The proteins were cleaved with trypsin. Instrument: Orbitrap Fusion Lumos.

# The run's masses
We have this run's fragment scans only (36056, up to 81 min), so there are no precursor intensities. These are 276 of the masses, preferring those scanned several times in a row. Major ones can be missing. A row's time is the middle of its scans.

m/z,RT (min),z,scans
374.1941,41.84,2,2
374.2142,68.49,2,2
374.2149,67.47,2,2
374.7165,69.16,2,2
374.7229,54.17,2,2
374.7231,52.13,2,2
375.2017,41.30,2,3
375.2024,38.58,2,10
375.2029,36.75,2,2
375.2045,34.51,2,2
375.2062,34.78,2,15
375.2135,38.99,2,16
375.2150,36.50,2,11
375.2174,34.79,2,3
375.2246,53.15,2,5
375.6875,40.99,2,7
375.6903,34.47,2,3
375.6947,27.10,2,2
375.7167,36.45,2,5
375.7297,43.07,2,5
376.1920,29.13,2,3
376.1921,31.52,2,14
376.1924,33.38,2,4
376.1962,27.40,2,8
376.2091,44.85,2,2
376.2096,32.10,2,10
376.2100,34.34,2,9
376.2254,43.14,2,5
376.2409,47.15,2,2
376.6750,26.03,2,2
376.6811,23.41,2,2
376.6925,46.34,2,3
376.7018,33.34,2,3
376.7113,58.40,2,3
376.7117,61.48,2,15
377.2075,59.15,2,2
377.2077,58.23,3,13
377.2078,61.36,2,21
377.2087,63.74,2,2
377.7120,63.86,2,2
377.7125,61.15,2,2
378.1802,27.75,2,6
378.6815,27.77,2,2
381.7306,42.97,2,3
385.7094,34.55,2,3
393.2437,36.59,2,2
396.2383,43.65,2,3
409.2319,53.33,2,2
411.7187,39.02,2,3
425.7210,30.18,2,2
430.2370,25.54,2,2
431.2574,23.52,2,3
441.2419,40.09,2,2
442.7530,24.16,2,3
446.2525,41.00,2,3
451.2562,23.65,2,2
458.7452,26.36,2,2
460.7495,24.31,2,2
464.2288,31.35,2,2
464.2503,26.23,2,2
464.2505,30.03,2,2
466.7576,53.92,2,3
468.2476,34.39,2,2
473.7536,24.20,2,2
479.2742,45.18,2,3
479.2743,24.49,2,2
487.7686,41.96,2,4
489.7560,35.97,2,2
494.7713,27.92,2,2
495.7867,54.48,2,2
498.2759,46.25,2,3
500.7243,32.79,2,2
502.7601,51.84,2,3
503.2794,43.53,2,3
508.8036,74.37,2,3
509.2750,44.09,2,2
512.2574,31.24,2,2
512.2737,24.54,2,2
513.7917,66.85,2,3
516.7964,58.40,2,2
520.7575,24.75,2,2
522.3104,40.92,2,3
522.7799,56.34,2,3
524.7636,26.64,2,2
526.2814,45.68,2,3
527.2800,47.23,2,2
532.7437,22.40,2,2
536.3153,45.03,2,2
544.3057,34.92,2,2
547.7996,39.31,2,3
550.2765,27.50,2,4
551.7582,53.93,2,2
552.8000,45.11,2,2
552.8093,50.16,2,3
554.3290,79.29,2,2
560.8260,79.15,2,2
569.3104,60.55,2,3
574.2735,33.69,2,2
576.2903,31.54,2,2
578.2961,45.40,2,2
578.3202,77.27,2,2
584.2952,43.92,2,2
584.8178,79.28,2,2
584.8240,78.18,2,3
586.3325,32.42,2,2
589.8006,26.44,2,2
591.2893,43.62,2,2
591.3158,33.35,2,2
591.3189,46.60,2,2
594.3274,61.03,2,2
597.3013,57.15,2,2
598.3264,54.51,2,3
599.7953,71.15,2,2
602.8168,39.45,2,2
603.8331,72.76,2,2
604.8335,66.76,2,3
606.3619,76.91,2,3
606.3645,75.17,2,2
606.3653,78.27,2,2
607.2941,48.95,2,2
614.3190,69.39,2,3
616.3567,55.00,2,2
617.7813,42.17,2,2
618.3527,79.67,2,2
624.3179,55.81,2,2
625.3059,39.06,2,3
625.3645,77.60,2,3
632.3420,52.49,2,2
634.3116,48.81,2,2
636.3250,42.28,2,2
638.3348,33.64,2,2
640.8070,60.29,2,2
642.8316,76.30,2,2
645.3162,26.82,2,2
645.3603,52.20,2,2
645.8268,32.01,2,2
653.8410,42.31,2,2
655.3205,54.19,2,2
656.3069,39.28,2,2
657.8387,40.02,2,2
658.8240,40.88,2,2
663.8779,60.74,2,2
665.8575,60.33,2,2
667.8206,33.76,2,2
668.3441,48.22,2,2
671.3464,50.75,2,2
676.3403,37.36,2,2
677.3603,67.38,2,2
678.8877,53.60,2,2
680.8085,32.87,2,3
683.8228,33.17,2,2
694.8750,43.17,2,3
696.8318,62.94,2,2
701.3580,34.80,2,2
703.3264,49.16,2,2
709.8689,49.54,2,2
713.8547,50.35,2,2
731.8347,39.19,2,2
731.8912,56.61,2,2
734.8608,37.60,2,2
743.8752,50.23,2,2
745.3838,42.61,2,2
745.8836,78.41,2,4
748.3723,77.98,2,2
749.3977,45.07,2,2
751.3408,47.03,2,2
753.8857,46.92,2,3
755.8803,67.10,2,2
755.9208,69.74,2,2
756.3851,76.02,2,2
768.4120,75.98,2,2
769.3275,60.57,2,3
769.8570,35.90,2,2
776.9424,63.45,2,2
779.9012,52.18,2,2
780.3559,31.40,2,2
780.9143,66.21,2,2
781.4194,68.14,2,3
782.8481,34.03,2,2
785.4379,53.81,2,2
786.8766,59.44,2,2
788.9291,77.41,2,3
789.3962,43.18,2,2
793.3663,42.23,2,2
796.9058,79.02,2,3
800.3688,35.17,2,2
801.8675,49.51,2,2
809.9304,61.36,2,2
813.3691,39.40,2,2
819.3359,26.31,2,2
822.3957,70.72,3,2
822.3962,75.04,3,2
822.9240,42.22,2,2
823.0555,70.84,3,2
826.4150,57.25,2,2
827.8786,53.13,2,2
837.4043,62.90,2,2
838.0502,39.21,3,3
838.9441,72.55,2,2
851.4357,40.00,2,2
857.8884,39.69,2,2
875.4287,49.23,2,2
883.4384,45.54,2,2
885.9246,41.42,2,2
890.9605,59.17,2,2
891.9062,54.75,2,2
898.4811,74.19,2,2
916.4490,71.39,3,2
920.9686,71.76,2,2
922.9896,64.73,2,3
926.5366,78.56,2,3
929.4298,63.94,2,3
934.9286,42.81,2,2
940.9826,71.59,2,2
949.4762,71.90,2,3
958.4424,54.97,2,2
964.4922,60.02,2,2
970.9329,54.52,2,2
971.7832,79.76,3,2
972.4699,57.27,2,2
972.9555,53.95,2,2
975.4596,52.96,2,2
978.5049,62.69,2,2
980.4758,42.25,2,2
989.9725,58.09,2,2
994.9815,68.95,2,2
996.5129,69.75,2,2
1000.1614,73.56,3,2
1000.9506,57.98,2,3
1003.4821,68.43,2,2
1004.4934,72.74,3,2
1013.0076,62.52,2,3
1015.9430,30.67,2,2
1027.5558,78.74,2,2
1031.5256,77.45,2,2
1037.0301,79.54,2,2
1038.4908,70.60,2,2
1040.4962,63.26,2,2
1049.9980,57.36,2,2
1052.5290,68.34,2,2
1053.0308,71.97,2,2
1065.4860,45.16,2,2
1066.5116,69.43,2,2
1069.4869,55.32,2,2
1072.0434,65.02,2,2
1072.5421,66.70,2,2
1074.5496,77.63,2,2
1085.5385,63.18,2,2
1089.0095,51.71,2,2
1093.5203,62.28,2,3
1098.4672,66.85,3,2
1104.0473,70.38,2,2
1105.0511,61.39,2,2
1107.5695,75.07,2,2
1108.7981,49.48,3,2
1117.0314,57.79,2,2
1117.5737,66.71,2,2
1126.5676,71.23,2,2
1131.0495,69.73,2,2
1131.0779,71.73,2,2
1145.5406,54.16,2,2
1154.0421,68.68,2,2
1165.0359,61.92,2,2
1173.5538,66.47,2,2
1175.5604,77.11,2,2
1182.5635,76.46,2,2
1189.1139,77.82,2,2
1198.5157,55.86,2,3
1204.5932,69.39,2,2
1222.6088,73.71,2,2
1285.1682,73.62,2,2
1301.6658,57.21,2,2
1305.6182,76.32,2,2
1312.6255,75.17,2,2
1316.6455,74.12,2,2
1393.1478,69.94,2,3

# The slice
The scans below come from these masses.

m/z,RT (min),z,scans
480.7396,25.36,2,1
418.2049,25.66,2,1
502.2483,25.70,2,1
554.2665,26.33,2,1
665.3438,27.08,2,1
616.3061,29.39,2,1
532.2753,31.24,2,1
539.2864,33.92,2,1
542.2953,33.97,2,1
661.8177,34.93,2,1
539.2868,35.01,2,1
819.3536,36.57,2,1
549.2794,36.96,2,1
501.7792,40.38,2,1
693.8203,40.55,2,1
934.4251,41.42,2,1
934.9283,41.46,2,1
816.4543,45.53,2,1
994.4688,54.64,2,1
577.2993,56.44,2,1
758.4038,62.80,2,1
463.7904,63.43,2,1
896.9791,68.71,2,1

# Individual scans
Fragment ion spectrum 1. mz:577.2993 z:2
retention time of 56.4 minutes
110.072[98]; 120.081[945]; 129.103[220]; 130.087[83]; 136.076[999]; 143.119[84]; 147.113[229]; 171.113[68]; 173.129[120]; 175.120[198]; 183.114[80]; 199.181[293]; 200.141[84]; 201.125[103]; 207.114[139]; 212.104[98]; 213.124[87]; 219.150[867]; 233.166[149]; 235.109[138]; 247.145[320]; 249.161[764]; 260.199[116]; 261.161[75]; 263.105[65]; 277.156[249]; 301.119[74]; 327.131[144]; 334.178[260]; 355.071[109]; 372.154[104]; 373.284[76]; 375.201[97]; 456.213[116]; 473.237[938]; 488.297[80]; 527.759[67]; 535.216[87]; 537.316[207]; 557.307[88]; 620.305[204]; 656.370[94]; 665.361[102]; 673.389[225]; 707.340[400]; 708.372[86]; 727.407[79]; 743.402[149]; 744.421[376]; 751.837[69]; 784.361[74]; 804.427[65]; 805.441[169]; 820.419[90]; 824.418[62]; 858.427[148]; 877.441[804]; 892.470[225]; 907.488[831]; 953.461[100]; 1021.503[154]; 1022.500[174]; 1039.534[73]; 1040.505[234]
Hits:
- LYGISFPNDK (0.99)
Identified fragments: 120.081 -> immonium F, 129.103 -> y1-H2O, 130.087 -> y1-NH3, 136.076 -> immonium Y, 143.119 -> GI-CO internal, 147.113 -> y1, 171.113 -> GI internal, 173.129 -> IS-CO internal, 183.114 -> IS-H2O internal, 201.125 -> IS internal, 207.114 -> SF-CO internal, 212.104 -> PN internal, 235.109 -> SF internal, 249.161 -> a2, 277.156 -> b2, 327.131 -> PND internal, 334.178 -> b3, 456.213 -> y4-NH3, 473.237 -> y4, 620.305 -> y5, 707.340 -> y6, 820.419 -> y7, 877.441 -> y8, 892.470 -> b8, 1022.500 -> y9-H2O, 1040.505 -> y9

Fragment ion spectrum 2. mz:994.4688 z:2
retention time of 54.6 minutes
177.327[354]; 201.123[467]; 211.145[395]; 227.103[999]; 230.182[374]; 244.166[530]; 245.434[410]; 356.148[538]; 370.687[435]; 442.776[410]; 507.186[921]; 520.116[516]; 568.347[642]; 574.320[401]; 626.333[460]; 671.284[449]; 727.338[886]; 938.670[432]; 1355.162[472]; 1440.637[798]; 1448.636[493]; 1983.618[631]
Hits: none found

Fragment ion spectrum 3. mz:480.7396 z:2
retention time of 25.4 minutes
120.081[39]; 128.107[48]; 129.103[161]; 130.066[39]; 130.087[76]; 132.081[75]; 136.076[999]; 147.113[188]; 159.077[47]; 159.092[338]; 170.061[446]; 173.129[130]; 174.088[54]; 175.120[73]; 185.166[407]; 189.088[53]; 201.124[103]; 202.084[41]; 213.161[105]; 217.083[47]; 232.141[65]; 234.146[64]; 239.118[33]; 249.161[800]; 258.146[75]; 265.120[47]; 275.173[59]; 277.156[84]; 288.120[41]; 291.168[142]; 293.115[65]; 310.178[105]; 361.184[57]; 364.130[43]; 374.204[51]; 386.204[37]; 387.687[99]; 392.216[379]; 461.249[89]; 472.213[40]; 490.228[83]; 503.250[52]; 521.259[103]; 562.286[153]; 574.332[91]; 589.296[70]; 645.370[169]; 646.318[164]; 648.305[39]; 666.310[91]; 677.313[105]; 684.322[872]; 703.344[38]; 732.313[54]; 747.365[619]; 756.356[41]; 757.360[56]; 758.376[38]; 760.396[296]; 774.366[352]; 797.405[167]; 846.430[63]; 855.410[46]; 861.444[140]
Hits:
- YIYETGSK (0.99)
Identified fragments: 129.103 -> y1-H2O, 130.087 -> y1-NH3, 136.076 -> immonium Y, 147.113 -> y1, 159.077 -> TG internal, 234.146 -> y2, 249.161 -> a2, 265.120 -> YE-CO internal, 277.156 -> b2, 288.120 -> ETG internal, 291.168 -> y3, 293.115 -> YE internal, 374.204 -> y4-H2O, 392.216 -> y4, 503.250 -> y5-H2O, 521.259 -> y5, 666.310 -> y6-H2O, 684.322 -> y6, 797.405 -> y7
Probable co-eluting peptide: VTDALNATR, charge 2, m/z 480.76; its peaks: 175.120 -> y1, 201.124 -> b2, 461.249 -> y4, 574.332 -> y5, 645.370 -> y6, 760.396 -> y7, 861.444 -> y8

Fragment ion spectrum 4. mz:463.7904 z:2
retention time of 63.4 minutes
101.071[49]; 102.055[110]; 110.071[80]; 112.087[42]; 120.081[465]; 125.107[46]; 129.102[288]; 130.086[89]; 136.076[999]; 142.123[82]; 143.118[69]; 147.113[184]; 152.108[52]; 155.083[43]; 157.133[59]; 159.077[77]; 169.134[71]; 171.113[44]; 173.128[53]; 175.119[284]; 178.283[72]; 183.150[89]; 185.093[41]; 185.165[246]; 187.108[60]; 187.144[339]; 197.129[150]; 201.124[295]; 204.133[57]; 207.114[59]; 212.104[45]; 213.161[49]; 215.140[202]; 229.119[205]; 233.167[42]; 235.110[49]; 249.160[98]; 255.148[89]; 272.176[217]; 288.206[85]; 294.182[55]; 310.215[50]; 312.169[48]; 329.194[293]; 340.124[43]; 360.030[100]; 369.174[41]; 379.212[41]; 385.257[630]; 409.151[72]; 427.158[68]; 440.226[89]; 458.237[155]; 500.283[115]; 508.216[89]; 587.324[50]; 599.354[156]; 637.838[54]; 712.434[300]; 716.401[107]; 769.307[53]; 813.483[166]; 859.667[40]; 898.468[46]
Hits:
- LTLVDPLR (0.99)
Identified fragments: 112.087 -> immonium R-NH3, 175.119 -> y1, 187.144 -> a2, 197.129 -> b2-H2O, 215.140 -> b2, 288.206 -> y2, 310.215 -> b3-H2O, 385.257 -> y3, 500.283 -> y4, 599.354 -> y5, 712.434 -> y6, 813.483 -> y7

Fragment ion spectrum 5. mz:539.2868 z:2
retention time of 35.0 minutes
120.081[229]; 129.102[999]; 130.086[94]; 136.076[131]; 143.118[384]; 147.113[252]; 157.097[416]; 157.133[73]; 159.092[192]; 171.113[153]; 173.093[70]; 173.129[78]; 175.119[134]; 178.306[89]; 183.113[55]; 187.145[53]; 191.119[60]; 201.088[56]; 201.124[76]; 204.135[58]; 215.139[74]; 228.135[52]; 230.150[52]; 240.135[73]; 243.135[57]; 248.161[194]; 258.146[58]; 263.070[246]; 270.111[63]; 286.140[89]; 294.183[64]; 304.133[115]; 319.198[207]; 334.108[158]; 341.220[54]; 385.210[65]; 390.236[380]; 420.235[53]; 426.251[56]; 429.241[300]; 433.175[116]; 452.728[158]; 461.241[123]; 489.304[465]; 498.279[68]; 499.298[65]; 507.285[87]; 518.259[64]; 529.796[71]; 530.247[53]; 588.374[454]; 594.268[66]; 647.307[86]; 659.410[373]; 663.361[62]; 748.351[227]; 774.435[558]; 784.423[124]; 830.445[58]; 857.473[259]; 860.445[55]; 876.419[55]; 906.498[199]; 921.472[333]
Hits:
- GVM(+15.99)DAVVAATK (0.99)
Identified fragments: 129.102 -> a2, 130.086 -> y1-NH3, 143.118 -> AV-CO internal, 147.113 -> y1, 157.097 -> b2, 171.113 -> AV internal, 173.093 -> AT internal, 230.150 -> y2-H2O, 240.135 -> b3-CH4SO, 248.161 -> y2, 263.070 -> M(+15.99)D internal, 286.140 -> DAV internal, 304.133 -> b3, 319.198 -> y3, 334.108 -> M(+15.99)DA internal, 341.220 -> AVVA internal, 385.210 -> DAVV internal, 390.236 -> y4, 429.241 -> y9-CH4SO(2+), 433.175 -> VM(+15.99)DA internal, 452.728 -> y9-NH3(2+), 461.241 -> y9(2+), 489.304 -> y5, 507.285 -> precursor-CH4SO(2+), 588.374 -> y6, 659.410 -> y7, 774.435 -> y8, 857.473 -> y9-CH4SO, 921.472 -> y9

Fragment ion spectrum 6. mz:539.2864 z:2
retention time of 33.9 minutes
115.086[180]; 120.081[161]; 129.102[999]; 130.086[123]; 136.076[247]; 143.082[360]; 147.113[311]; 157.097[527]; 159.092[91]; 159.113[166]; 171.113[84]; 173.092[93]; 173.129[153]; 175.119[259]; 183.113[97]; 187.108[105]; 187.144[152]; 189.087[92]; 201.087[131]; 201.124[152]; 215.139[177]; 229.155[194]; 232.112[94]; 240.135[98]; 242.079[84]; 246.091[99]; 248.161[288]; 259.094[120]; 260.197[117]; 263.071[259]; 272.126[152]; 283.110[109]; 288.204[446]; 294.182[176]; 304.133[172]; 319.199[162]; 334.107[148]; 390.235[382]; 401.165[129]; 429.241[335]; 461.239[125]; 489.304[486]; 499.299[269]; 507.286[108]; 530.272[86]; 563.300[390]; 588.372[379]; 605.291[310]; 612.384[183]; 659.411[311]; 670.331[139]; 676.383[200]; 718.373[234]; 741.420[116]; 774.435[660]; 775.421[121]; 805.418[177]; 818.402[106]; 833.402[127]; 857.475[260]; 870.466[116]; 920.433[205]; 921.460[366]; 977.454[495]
Same precursor as scan 5. The peaks in common include that scan's y2, y3, y4, y5, y6, y7, y8 and y9(2+).
Hits:
- GVM(+15.99)DAVVAATK (0.99)
Identified fragments: 129.102 -> a2, 130.086 -> y1-NH3, 147.113 -> y1, 157.097 -> b2, 240.135 -> b3-CH4SO, 248.161 -> y2, 304.133 -> b3, 319.199 -> y3, 334.107 -> M(+15.99)DA internal, 390.235 -> y4, 429.241 -> y9-CH4SO(2+), 461.239 -> y9(2+), 489.304 -> y5, 507.286 -> precursor-CH4SO(2+), 588.372 -> y6, 659.411 -> y7, 670.331 -> b7-H2O, 774.435 -> y8, 857.475 -> y9-CH4SO

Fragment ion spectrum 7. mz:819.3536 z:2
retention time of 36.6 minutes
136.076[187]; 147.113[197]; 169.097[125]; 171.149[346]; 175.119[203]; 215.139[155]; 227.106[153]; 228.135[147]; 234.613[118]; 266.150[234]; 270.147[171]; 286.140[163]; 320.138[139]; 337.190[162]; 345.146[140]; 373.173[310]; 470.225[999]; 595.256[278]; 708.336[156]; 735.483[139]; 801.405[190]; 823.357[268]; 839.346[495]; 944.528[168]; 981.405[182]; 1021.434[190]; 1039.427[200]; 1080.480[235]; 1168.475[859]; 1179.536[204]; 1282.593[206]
Hits:
- DVQDHLDSEEPPAAD (0.90)
Identified fragments: 169.097 -> PA internal, 228.135 -> VQ internal, 266.150 -> PPA internal, 337.190 -> PPAA internal, 373.173 -> y4, 470.225 -> y5, 595.256 -> b5, 708.336 -> b6, 823.357 -> b7, 1021.434 -> b9-H2O, 1039.427 -> b9, 1168.475 -> b10

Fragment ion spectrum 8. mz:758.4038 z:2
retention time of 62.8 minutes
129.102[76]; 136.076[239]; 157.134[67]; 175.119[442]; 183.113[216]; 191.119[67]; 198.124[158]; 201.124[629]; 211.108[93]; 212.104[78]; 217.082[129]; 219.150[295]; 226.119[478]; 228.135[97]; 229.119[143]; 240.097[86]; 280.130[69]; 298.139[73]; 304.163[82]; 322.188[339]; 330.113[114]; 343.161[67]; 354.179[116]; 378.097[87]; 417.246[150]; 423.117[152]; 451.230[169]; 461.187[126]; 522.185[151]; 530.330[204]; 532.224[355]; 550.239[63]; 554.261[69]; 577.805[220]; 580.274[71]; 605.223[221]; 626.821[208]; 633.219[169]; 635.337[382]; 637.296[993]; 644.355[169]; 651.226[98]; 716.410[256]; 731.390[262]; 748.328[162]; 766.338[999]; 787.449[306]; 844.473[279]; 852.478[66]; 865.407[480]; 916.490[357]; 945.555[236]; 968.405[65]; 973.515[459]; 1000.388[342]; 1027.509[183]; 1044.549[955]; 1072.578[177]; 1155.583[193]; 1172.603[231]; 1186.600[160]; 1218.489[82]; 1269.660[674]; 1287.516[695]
Hits:
- FVPQQEAWIIER (0.99)
Identified fragments: 175.119 -> y1, 219.150 -> a2, 304.163 -> y2, 354.179 -> PQQ internal, 417.246 -> y3, 530.330 -> y4, 554.261 -> PQQEA internal, 577.805 -> y9-H2O(2+), 626.821 -> y10-NH3(2+), 635.337 -> y10(2+), 716.410 -> y5, 787.449 -> y6, 916.490 -> y7, 1044.549 -> y8, 1155.583 -> y9-NH3, 1172.603 -> y9, 1269.660 -> y10

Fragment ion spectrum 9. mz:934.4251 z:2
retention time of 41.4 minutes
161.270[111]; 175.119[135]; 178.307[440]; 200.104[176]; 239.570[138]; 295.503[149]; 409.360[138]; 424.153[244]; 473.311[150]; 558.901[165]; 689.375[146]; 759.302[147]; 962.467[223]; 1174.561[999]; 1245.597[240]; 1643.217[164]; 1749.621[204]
Hits:
- AQM(+15.99)FEAPDASDESGLGVK (0.90)
Identified fragments: 200.104 -> b2, 424.153 -> M(+15.99)FE internal, 473.311 -> y5, 689.375 -> y7, 962.467 -> y10, 1174.561 -> y12, 1245.597 -> y13

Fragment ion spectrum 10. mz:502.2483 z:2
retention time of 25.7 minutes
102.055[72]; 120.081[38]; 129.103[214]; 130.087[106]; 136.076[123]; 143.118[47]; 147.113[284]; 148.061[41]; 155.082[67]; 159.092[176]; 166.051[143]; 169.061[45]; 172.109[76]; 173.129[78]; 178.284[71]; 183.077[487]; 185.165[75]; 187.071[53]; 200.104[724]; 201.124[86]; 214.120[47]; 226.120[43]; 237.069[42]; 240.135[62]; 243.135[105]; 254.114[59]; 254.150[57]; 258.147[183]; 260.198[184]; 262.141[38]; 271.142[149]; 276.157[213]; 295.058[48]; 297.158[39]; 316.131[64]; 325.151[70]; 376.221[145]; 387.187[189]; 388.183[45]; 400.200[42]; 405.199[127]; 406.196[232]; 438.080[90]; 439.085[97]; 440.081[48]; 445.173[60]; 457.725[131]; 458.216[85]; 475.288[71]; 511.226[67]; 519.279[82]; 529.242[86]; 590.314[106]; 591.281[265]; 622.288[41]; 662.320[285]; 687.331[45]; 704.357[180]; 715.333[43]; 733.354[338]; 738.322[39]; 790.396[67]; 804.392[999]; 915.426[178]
Hits:
- AQAAAWEEK (0.99)
Identified fragments: 102.055 -> immonium E, 129.103 -> y1-H2O, 130.087 -> y1-NH3, 147.113 -> y1, 159.092 -> immonium W, 172.109 -> a2, 183.077 -> b2-NH3, 200.104 -> b2, 214.120 -> AAA internal, 254.114 -> b3-NH3, 258.147 -> y2-H2O, 271.142 -> b3, 276.157 -> y2, 316.131 -> WE internal, 325.151 -> b4-NH3, 387.187 -> y3-H2O, 400.200 -> AAAW internal, 405.199 -> y3, 445.173 -> WEE internal, 457.725 -> y8-H2O(2+), 458.216 -> y8-NH3(2+), 591.281 -> y4, 662.320 -> y5, 733.354 -> y6, 804.392 -> y7, 915.426 -> y8-NH3

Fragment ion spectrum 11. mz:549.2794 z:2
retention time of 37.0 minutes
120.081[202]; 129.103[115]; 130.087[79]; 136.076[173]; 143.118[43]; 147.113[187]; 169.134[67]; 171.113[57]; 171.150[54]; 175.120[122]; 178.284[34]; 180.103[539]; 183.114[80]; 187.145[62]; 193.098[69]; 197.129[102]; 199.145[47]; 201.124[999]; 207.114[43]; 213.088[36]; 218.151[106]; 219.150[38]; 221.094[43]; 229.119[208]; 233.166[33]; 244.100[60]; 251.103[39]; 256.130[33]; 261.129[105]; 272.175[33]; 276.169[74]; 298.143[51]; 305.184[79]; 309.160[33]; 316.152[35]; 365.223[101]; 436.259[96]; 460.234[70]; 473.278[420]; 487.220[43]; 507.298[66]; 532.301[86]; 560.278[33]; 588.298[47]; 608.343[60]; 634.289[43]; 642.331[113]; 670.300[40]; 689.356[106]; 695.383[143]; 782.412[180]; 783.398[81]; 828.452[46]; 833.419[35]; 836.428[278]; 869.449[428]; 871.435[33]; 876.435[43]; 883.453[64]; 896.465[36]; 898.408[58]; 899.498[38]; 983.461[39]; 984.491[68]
Hits:
- DLSSSTAAFAK (0.99)
Identified fragments: 120.081 -> immonium F, 129.103 -> y1-H2O, 130.087 -> y1-NH3, 147.113 -> y1, 201.124 -> a2, 218.151 -> y2, 229.119 -> b2, 298.143 -> b3-H2O, 316.152 -> b3, 365.223 -> y3, 436.259 -> y4, 507.298 -> y5, 608.343 -> y6, 695.383 -> y7, 782.412 -> y8, 869.449 -> y9

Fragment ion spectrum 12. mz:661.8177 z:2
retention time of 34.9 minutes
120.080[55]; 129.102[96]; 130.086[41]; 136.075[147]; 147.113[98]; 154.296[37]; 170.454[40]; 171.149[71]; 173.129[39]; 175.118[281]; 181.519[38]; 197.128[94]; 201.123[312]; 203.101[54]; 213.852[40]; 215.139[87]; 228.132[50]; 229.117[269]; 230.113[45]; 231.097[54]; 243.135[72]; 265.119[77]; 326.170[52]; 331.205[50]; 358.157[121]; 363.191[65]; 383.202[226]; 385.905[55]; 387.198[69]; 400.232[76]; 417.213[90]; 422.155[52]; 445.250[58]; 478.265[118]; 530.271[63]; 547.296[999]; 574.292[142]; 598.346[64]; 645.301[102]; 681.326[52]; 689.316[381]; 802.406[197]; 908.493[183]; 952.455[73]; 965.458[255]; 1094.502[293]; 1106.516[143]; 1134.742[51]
Hits:
- VEEYIDENGVR (0.99)
Identified fragments: 136.075 -> immonium Y, 175.118 -> y1, 201.123 -> a2, 229.117 -> b2, 331.205 -> y3, 358.157 -> b3, 422.155 -> EEY internal, 445.250 -> y4, 574.292 -> y5, 689.316 -> y6, 802.406 -> y7, 965.458 -> y8, 1094.502 -> y9

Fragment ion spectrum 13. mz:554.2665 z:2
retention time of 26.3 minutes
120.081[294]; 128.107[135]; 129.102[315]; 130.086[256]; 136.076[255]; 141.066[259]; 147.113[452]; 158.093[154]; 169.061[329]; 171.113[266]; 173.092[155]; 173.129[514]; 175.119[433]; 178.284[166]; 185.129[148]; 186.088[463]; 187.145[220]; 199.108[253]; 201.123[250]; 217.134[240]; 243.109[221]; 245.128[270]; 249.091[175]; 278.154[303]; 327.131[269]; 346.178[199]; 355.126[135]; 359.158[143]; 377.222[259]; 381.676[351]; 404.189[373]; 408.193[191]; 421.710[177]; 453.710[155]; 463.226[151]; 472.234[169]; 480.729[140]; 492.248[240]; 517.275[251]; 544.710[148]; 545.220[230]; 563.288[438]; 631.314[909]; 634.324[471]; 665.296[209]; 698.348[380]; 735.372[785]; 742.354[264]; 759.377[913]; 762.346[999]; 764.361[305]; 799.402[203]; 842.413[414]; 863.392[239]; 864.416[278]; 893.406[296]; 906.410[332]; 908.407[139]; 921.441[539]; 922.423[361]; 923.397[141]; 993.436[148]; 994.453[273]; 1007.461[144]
Hits:
- ANGETAADVMK with an M+1 precursor (0.99)
Identified fragments: 129.102 -> y1-H2O, 130.086 -> y1-NH3, 147.113 -> y1, 158.093 -> a2, 169.061 -> b2-NH3, 186.088 -> b2, 243.109 -> b3, 278.154 -> y2, 355.126 -> b4-NH3, 359.158 -> GETA internal, 377.222 -> y3, 492.248 -> y4, 563.288 -> y5, 634.324 -> y6, 735.372 -> y7, 864.416 -> y8, 921.441 -> y9

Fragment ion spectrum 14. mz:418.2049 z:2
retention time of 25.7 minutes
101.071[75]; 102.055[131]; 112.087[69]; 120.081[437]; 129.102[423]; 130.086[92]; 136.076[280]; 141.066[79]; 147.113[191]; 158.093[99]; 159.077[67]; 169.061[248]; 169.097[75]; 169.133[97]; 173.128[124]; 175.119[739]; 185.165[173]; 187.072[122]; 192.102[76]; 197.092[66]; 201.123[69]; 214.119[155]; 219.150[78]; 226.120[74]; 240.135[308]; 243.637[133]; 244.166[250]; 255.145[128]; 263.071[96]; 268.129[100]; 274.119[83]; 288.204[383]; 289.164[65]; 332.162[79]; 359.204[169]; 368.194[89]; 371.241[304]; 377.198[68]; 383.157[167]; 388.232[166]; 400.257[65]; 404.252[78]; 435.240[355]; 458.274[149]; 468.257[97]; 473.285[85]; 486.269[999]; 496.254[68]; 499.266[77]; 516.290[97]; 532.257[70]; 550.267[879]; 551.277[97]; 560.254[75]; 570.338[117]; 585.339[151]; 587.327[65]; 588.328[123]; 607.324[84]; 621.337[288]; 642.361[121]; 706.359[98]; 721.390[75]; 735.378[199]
Hits:
- EGVDM(+15.99)LR (0.99)
Identified fragments: 102.055 -> a1, 112.087 -> immonium R-NH3, 158.093 -> y1-NH3, 159.077 -> a2, 169.061 -> b2-H2O, 175.119 -> y1, 187.072 -> b2, 268.129 -> b3-H2O, 288.204 -> y2, 371.241 -> y3-CH4SO, 383.157 -> b4-H2O, 435.240 -> y3, 486.269 -> y4-CH4SO, 532.257 -> y4-H2O, 550.267 -> y4, 585.339 -> y5-CH4SO, 642.361 -> y6-CH4SO, 706.359 -> y6

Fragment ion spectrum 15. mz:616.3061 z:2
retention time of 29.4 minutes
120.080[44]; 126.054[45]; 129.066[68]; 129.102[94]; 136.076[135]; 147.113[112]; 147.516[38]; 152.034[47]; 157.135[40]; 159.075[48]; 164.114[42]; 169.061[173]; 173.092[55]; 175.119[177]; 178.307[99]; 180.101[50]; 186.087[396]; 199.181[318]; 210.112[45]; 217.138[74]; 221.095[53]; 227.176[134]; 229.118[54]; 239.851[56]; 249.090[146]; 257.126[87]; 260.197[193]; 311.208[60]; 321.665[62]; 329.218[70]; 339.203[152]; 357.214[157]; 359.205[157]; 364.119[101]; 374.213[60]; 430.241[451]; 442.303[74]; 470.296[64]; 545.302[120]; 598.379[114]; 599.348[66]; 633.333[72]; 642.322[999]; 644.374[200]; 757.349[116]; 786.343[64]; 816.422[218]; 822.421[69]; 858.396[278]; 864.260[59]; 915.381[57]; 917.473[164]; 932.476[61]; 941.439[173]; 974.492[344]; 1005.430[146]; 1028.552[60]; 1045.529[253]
Hits:
- LLM(+15.99)TDPDAPSR (0.99)
Identified fragments: 175.119 -> y1, 199.181 -> a2, 227.176 -> b2, 321.665 -> y6(2+), 359.205 -> y3, 364.119 -> M(+15.99)TD internal, 374.213 -> b3, 430.241 -> y4, 642.322 -> y6, 757.349 -> y7, 858.396 -> y8, 941.439 -> y9-CH4SO, 1005.430 -> y9

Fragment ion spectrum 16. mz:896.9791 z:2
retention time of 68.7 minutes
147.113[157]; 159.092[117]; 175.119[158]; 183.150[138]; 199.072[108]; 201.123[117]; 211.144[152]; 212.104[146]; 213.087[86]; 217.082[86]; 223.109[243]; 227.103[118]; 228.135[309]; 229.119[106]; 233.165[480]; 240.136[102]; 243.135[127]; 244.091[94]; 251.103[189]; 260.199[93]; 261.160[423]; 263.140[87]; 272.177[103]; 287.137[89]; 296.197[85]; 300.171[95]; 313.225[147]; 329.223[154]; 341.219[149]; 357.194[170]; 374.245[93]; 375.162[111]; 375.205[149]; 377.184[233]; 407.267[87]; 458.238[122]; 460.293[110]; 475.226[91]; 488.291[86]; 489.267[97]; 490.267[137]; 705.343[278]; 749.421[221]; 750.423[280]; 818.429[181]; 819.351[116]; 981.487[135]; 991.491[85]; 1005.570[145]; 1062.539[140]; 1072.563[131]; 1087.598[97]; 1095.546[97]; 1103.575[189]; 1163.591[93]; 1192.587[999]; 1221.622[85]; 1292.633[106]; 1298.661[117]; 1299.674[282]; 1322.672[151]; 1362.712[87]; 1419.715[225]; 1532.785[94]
Hits:
- IFIGGLPNYLSEDQVK (0.99)
Identified fragments: 147.113 -> y1, 228.135 -> IGG internal, 233.165 -> a2, 261.160 -> b2, 341.219 -> IGGL internal, 374.245 -> b3, 375.205 -> FIGG internal, 460.293 -> a5, 488.291 -> b5, 489.267 -> y4, 705.343 -> y6, 818.429 -> y7, 981.487 -> y8, 1095.546 -> y9, 1192.587 -> y10, 1362.712 -> y12, 1419.715 -> b13, 1532.785 -> y14

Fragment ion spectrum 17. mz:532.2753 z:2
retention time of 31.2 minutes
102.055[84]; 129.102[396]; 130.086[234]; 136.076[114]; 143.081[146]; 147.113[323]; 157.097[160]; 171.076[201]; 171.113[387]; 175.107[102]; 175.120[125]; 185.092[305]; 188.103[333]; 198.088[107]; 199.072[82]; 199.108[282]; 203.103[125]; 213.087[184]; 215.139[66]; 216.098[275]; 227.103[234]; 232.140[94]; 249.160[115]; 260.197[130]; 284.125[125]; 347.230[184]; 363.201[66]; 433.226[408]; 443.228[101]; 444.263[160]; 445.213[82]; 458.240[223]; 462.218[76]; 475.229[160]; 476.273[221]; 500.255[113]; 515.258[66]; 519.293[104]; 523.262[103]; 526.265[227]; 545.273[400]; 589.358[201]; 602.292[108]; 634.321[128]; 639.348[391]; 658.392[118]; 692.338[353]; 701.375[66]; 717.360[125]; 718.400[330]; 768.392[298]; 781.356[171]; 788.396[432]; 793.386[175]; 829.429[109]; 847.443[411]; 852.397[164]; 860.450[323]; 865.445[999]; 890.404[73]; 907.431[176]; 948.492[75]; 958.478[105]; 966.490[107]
Hits:
- NTEEIESLK with an M+1 precursor (0.99)
Identified fragments: 102.055 -> immonium E, 129.102 -> y1-H2O, 130.086 -> y1-NH3, 147.113 -> y1, 188.103 -> a2, 198.088 -> b2-H2O, 199.072 -> b2-NH3, 216.098 -> b2, 260.197 -> y2, 347.230 -> y3, 476.273 -> y4, 523.262 -> precursor-NH3(2+), 589.358 -> y5, 701.375 -> y6-NH3, 718.400 -> y6, 829.429 -> y7-H2O, 847.443 -> y7, 948.492 -> y8

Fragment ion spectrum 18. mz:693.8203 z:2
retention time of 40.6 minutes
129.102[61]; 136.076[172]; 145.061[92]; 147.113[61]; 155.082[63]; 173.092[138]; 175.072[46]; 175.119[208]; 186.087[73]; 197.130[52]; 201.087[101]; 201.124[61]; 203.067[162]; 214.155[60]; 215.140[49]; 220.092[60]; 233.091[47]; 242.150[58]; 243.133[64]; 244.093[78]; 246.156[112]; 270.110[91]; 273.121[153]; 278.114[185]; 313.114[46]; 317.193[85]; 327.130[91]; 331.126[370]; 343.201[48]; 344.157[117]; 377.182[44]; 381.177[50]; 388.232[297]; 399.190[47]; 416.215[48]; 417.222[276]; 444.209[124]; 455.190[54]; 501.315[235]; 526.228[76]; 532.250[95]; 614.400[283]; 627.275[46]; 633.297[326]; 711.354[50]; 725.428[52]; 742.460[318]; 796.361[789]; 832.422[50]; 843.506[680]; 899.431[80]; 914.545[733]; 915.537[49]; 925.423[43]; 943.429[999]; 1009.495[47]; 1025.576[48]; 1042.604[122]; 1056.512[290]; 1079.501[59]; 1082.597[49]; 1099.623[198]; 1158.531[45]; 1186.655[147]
Hits:
- SN(+0.98)QLFYTDANGR (0.98)
Identified fragments: 136.076 -> immonium Y, 175.072 -> a2, 175.119 -> y1, 186.087 -> AN internal, 203.067 -> b2, 214.155 -> QL-CO internal, 242.150 -> QL internal, 244.093 -> N(+0.98)Q internal, 313.114 -> b3-H2O, 331.126 -> b3, 416.215 -> a4, 417.222 -> y4, 444.209 -> b4, 532.250 -> y5, 633.297 -> y6, 796.361 -> y7, 925.423 -> y8-H2O, 943.429 -> y8, 1056.512 -> y9

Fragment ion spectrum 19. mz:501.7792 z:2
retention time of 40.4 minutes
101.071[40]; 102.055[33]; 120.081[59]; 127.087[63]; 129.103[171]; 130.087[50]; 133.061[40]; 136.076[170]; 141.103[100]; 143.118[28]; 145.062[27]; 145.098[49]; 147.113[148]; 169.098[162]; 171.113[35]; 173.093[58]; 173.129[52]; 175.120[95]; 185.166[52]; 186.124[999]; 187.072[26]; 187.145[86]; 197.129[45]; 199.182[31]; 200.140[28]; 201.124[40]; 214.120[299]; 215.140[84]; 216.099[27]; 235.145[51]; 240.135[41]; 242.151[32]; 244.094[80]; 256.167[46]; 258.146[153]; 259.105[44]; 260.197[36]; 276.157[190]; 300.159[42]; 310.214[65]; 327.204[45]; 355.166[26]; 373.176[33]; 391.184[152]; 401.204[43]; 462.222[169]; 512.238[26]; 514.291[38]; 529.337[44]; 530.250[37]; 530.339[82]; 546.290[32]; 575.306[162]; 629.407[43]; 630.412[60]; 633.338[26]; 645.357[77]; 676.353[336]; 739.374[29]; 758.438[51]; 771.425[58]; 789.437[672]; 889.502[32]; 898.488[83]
Hits:
- NVLTLADEK (0.99)
Identified fragments: 102.055 -> immonium E, 129.103 -> y1-H2O, 130.087 -> y1-NH3, 147.113 -> y1, 186.124 -> a2, 187.072 -> AD internal, 187.145 -> LT-CO internal, 197.129 -> LT-H2O internal, 214.120 -> b2, 215.140 -> LT internal, 258.146 -> y2-H2O, 276.157 -> y2, 300.159 -> LAD internal, 327.204 -> b3, 373.176 -> y3-H2O, 391.184 -> y3, 401.204 -> TLAD internal, 462.222 -> y4, 575.306 -> y5, 676.353 -> y6, 771.425 -> y7-H2O, 789.437 -> y7

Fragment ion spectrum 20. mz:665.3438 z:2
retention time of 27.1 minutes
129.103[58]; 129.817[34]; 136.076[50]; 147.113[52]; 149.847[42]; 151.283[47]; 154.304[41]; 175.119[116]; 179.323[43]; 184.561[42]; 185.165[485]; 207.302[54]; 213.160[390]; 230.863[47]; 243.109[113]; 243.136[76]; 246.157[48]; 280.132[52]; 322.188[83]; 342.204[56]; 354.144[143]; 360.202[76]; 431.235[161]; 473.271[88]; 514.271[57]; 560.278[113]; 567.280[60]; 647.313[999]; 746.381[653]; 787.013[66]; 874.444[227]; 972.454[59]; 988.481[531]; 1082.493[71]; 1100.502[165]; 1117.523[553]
Hits:
- VLENQVSEANAR (0.99)
Identified fragments: 175.119 -> y1, 185.165 -> a2, 213.160 -> b2, 243.109 -> NQ internal, 243.136 -> LE internal, 246.157 -> y2, 342.204 -> b3, 360.202 -> y3, 431.235 -> y4, 560.278 -> y5, 567.280 -> b5-NH3, 647.313 -> y6, 746.381 -> y7, 874.444 -> y8, 988.481 -> y9, 1100.502 -> y10-NH3, 1117.523 -> y10

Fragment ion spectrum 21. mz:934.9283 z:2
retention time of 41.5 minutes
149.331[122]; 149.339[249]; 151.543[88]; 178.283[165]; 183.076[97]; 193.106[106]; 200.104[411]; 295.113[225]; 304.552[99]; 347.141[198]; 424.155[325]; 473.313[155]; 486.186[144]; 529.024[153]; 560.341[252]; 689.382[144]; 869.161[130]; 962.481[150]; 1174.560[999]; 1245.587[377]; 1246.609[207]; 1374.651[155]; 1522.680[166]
Hits:
- AQM(+15.99)FEAPDASDESGLGVK with an M+1 precursor (0.99)
Identified fragments: 183.076 -> b2-NH3, 200.104 -> b2, 295.113 -> M(+15.99)F internal, 347.141 -> b3, 424.155 -> M(+15.99)FE internal, 473.313 -> y5, 486.186 -> PDASD internal, 560.341 -> y6, 689.382 -> y7, 962.481 -> y10, 1174.560 -> y12, 1245.587 -> y13, 1374.651 -> y14

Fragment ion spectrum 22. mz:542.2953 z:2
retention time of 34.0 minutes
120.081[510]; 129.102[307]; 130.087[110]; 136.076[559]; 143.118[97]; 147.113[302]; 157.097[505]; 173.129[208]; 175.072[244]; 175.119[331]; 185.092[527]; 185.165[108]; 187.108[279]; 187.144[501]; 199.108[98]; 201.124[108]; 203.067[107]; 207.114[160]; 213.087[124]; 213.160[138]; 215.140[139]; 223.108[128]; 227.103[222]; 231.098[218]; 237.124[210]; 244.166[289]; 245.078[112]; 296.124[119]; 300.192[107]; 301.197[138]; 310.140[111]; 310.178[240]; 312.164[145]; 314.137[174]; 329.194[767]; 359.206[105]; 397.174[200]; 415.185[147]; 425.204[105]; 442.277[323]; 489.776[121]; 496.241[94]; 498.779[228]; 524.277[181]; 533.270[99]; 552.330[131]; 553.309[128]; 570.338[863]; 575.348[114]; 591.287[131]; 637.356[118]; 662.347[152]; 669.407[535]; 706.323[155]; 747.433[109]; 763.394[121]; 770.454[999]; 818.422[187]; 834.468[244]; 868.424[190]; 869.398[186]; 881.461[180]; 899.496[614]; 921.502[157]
Hits:
- SPETIQVPGR (0.99)
Identified fragments: 157.097 -> a2, 175.119 -> y1, 185.092 -> b2, 296.124 -> b3-H2O, 312.164 -> y3-NH3, 314.137 -> b3, 329.194 -> y3, 397.174 -> b4-H2O, 415.185 -> b4, 489.776 -> y9-H2O(2+), 498.779 -> y9(2+), 669.407 -> y6, 770.454 -> y7, 899.496 -> y8

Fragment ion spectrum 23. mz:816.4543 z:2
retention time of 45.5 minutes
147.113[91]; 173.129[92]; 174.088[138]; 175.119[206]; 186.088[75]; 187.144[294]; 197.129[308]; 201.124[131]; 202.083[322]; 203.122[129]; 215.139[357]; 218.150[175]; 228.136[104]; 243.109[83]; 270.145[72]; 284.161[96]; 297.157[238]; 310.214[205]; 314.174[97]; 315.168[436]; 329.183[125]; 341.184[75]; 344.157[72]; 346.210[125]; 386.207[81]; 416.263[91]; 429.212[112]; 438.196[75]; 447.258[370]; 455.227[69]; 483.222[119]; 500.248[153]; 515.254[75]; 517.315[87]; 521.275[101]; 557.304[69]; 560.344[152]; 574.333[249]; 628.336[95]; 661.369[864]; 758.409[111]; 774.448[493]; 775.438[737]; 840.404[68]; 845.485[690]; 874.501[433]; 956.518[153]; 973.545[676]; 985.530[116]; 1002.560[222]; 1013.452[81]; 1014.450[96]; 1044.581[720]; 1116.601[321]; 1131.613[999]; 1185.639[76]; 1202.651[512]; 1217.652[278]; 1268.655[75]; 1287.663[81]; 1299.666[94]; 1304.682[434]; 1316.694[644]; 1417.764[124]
Hits:
- NGLNVSAQAISGTGALR with an M+3 precursor (0.70)
- N(+0.98)GLNVSAQAISGTGALR with an M+2 precursor (0.20)
A deamidated peptide is hard to tell from a heavier isotope of the unmodified one.
Identified fragments under the best match: 175.119 -> y1, 329.183 -> AISG internal, 386.207 -> VSAQ internal, 416.263 -> y4, 517.315 -> y5, 557.304 -> y6-NH3, 574.333 -> y6, 661.369 -> y7, 774.448 -> y8, 845.485 -> y9, 956.518 -> y10-NH3, 973.545 -> y10, 1044.581 -> y11, 1131.613 -> y12

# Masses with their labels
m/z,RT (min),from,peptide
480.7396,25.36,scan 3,YIYETGSK
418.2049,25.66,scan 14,EGVDM(+15.99)LR
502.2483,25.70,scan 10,AQAAAWEEK
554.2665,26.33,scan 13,ANGETAADVMK with an M+1 precursor
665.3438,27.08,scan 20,VLENQVSEANAR
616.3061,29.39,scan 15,LLM(+15.99)TDPDAPSR
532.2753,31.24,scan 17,NTEEIESLK with an M+1 precursor
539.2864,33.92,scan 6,GVM(+15.99)DAVVAATK
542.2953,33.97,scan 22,SPETIQVPGR
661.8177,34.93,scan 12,VEEYIDENGVR
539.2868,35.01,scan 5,GVM(+15.99)DAVVAATK
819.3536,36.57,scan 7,DVQDHLDSEEPPAAD
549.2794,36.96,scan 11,DLSSSTAAFAK
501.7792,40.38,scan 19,NVLTLADEK
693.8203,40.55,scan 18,SN(+0.98)QLFYTDANGR
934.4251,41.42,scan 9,AQM(+15.99)FEAPDASDESGLGVK
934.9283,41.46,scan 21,AQM(+15.99)FEAPDASDESGLGVK with an M+1 precursor
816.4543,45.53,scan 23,NGLNVSAQAISGTGALR with an M+3 precursor (uncertain)
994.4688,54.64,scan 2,not assigned
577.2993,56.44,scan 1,LYGISFPNDK
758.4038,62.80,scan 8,FVPQQEAWIIER
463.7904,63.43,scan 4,LTLVDPLR
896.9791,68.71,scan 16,IFIGGLPNYLSEDQVK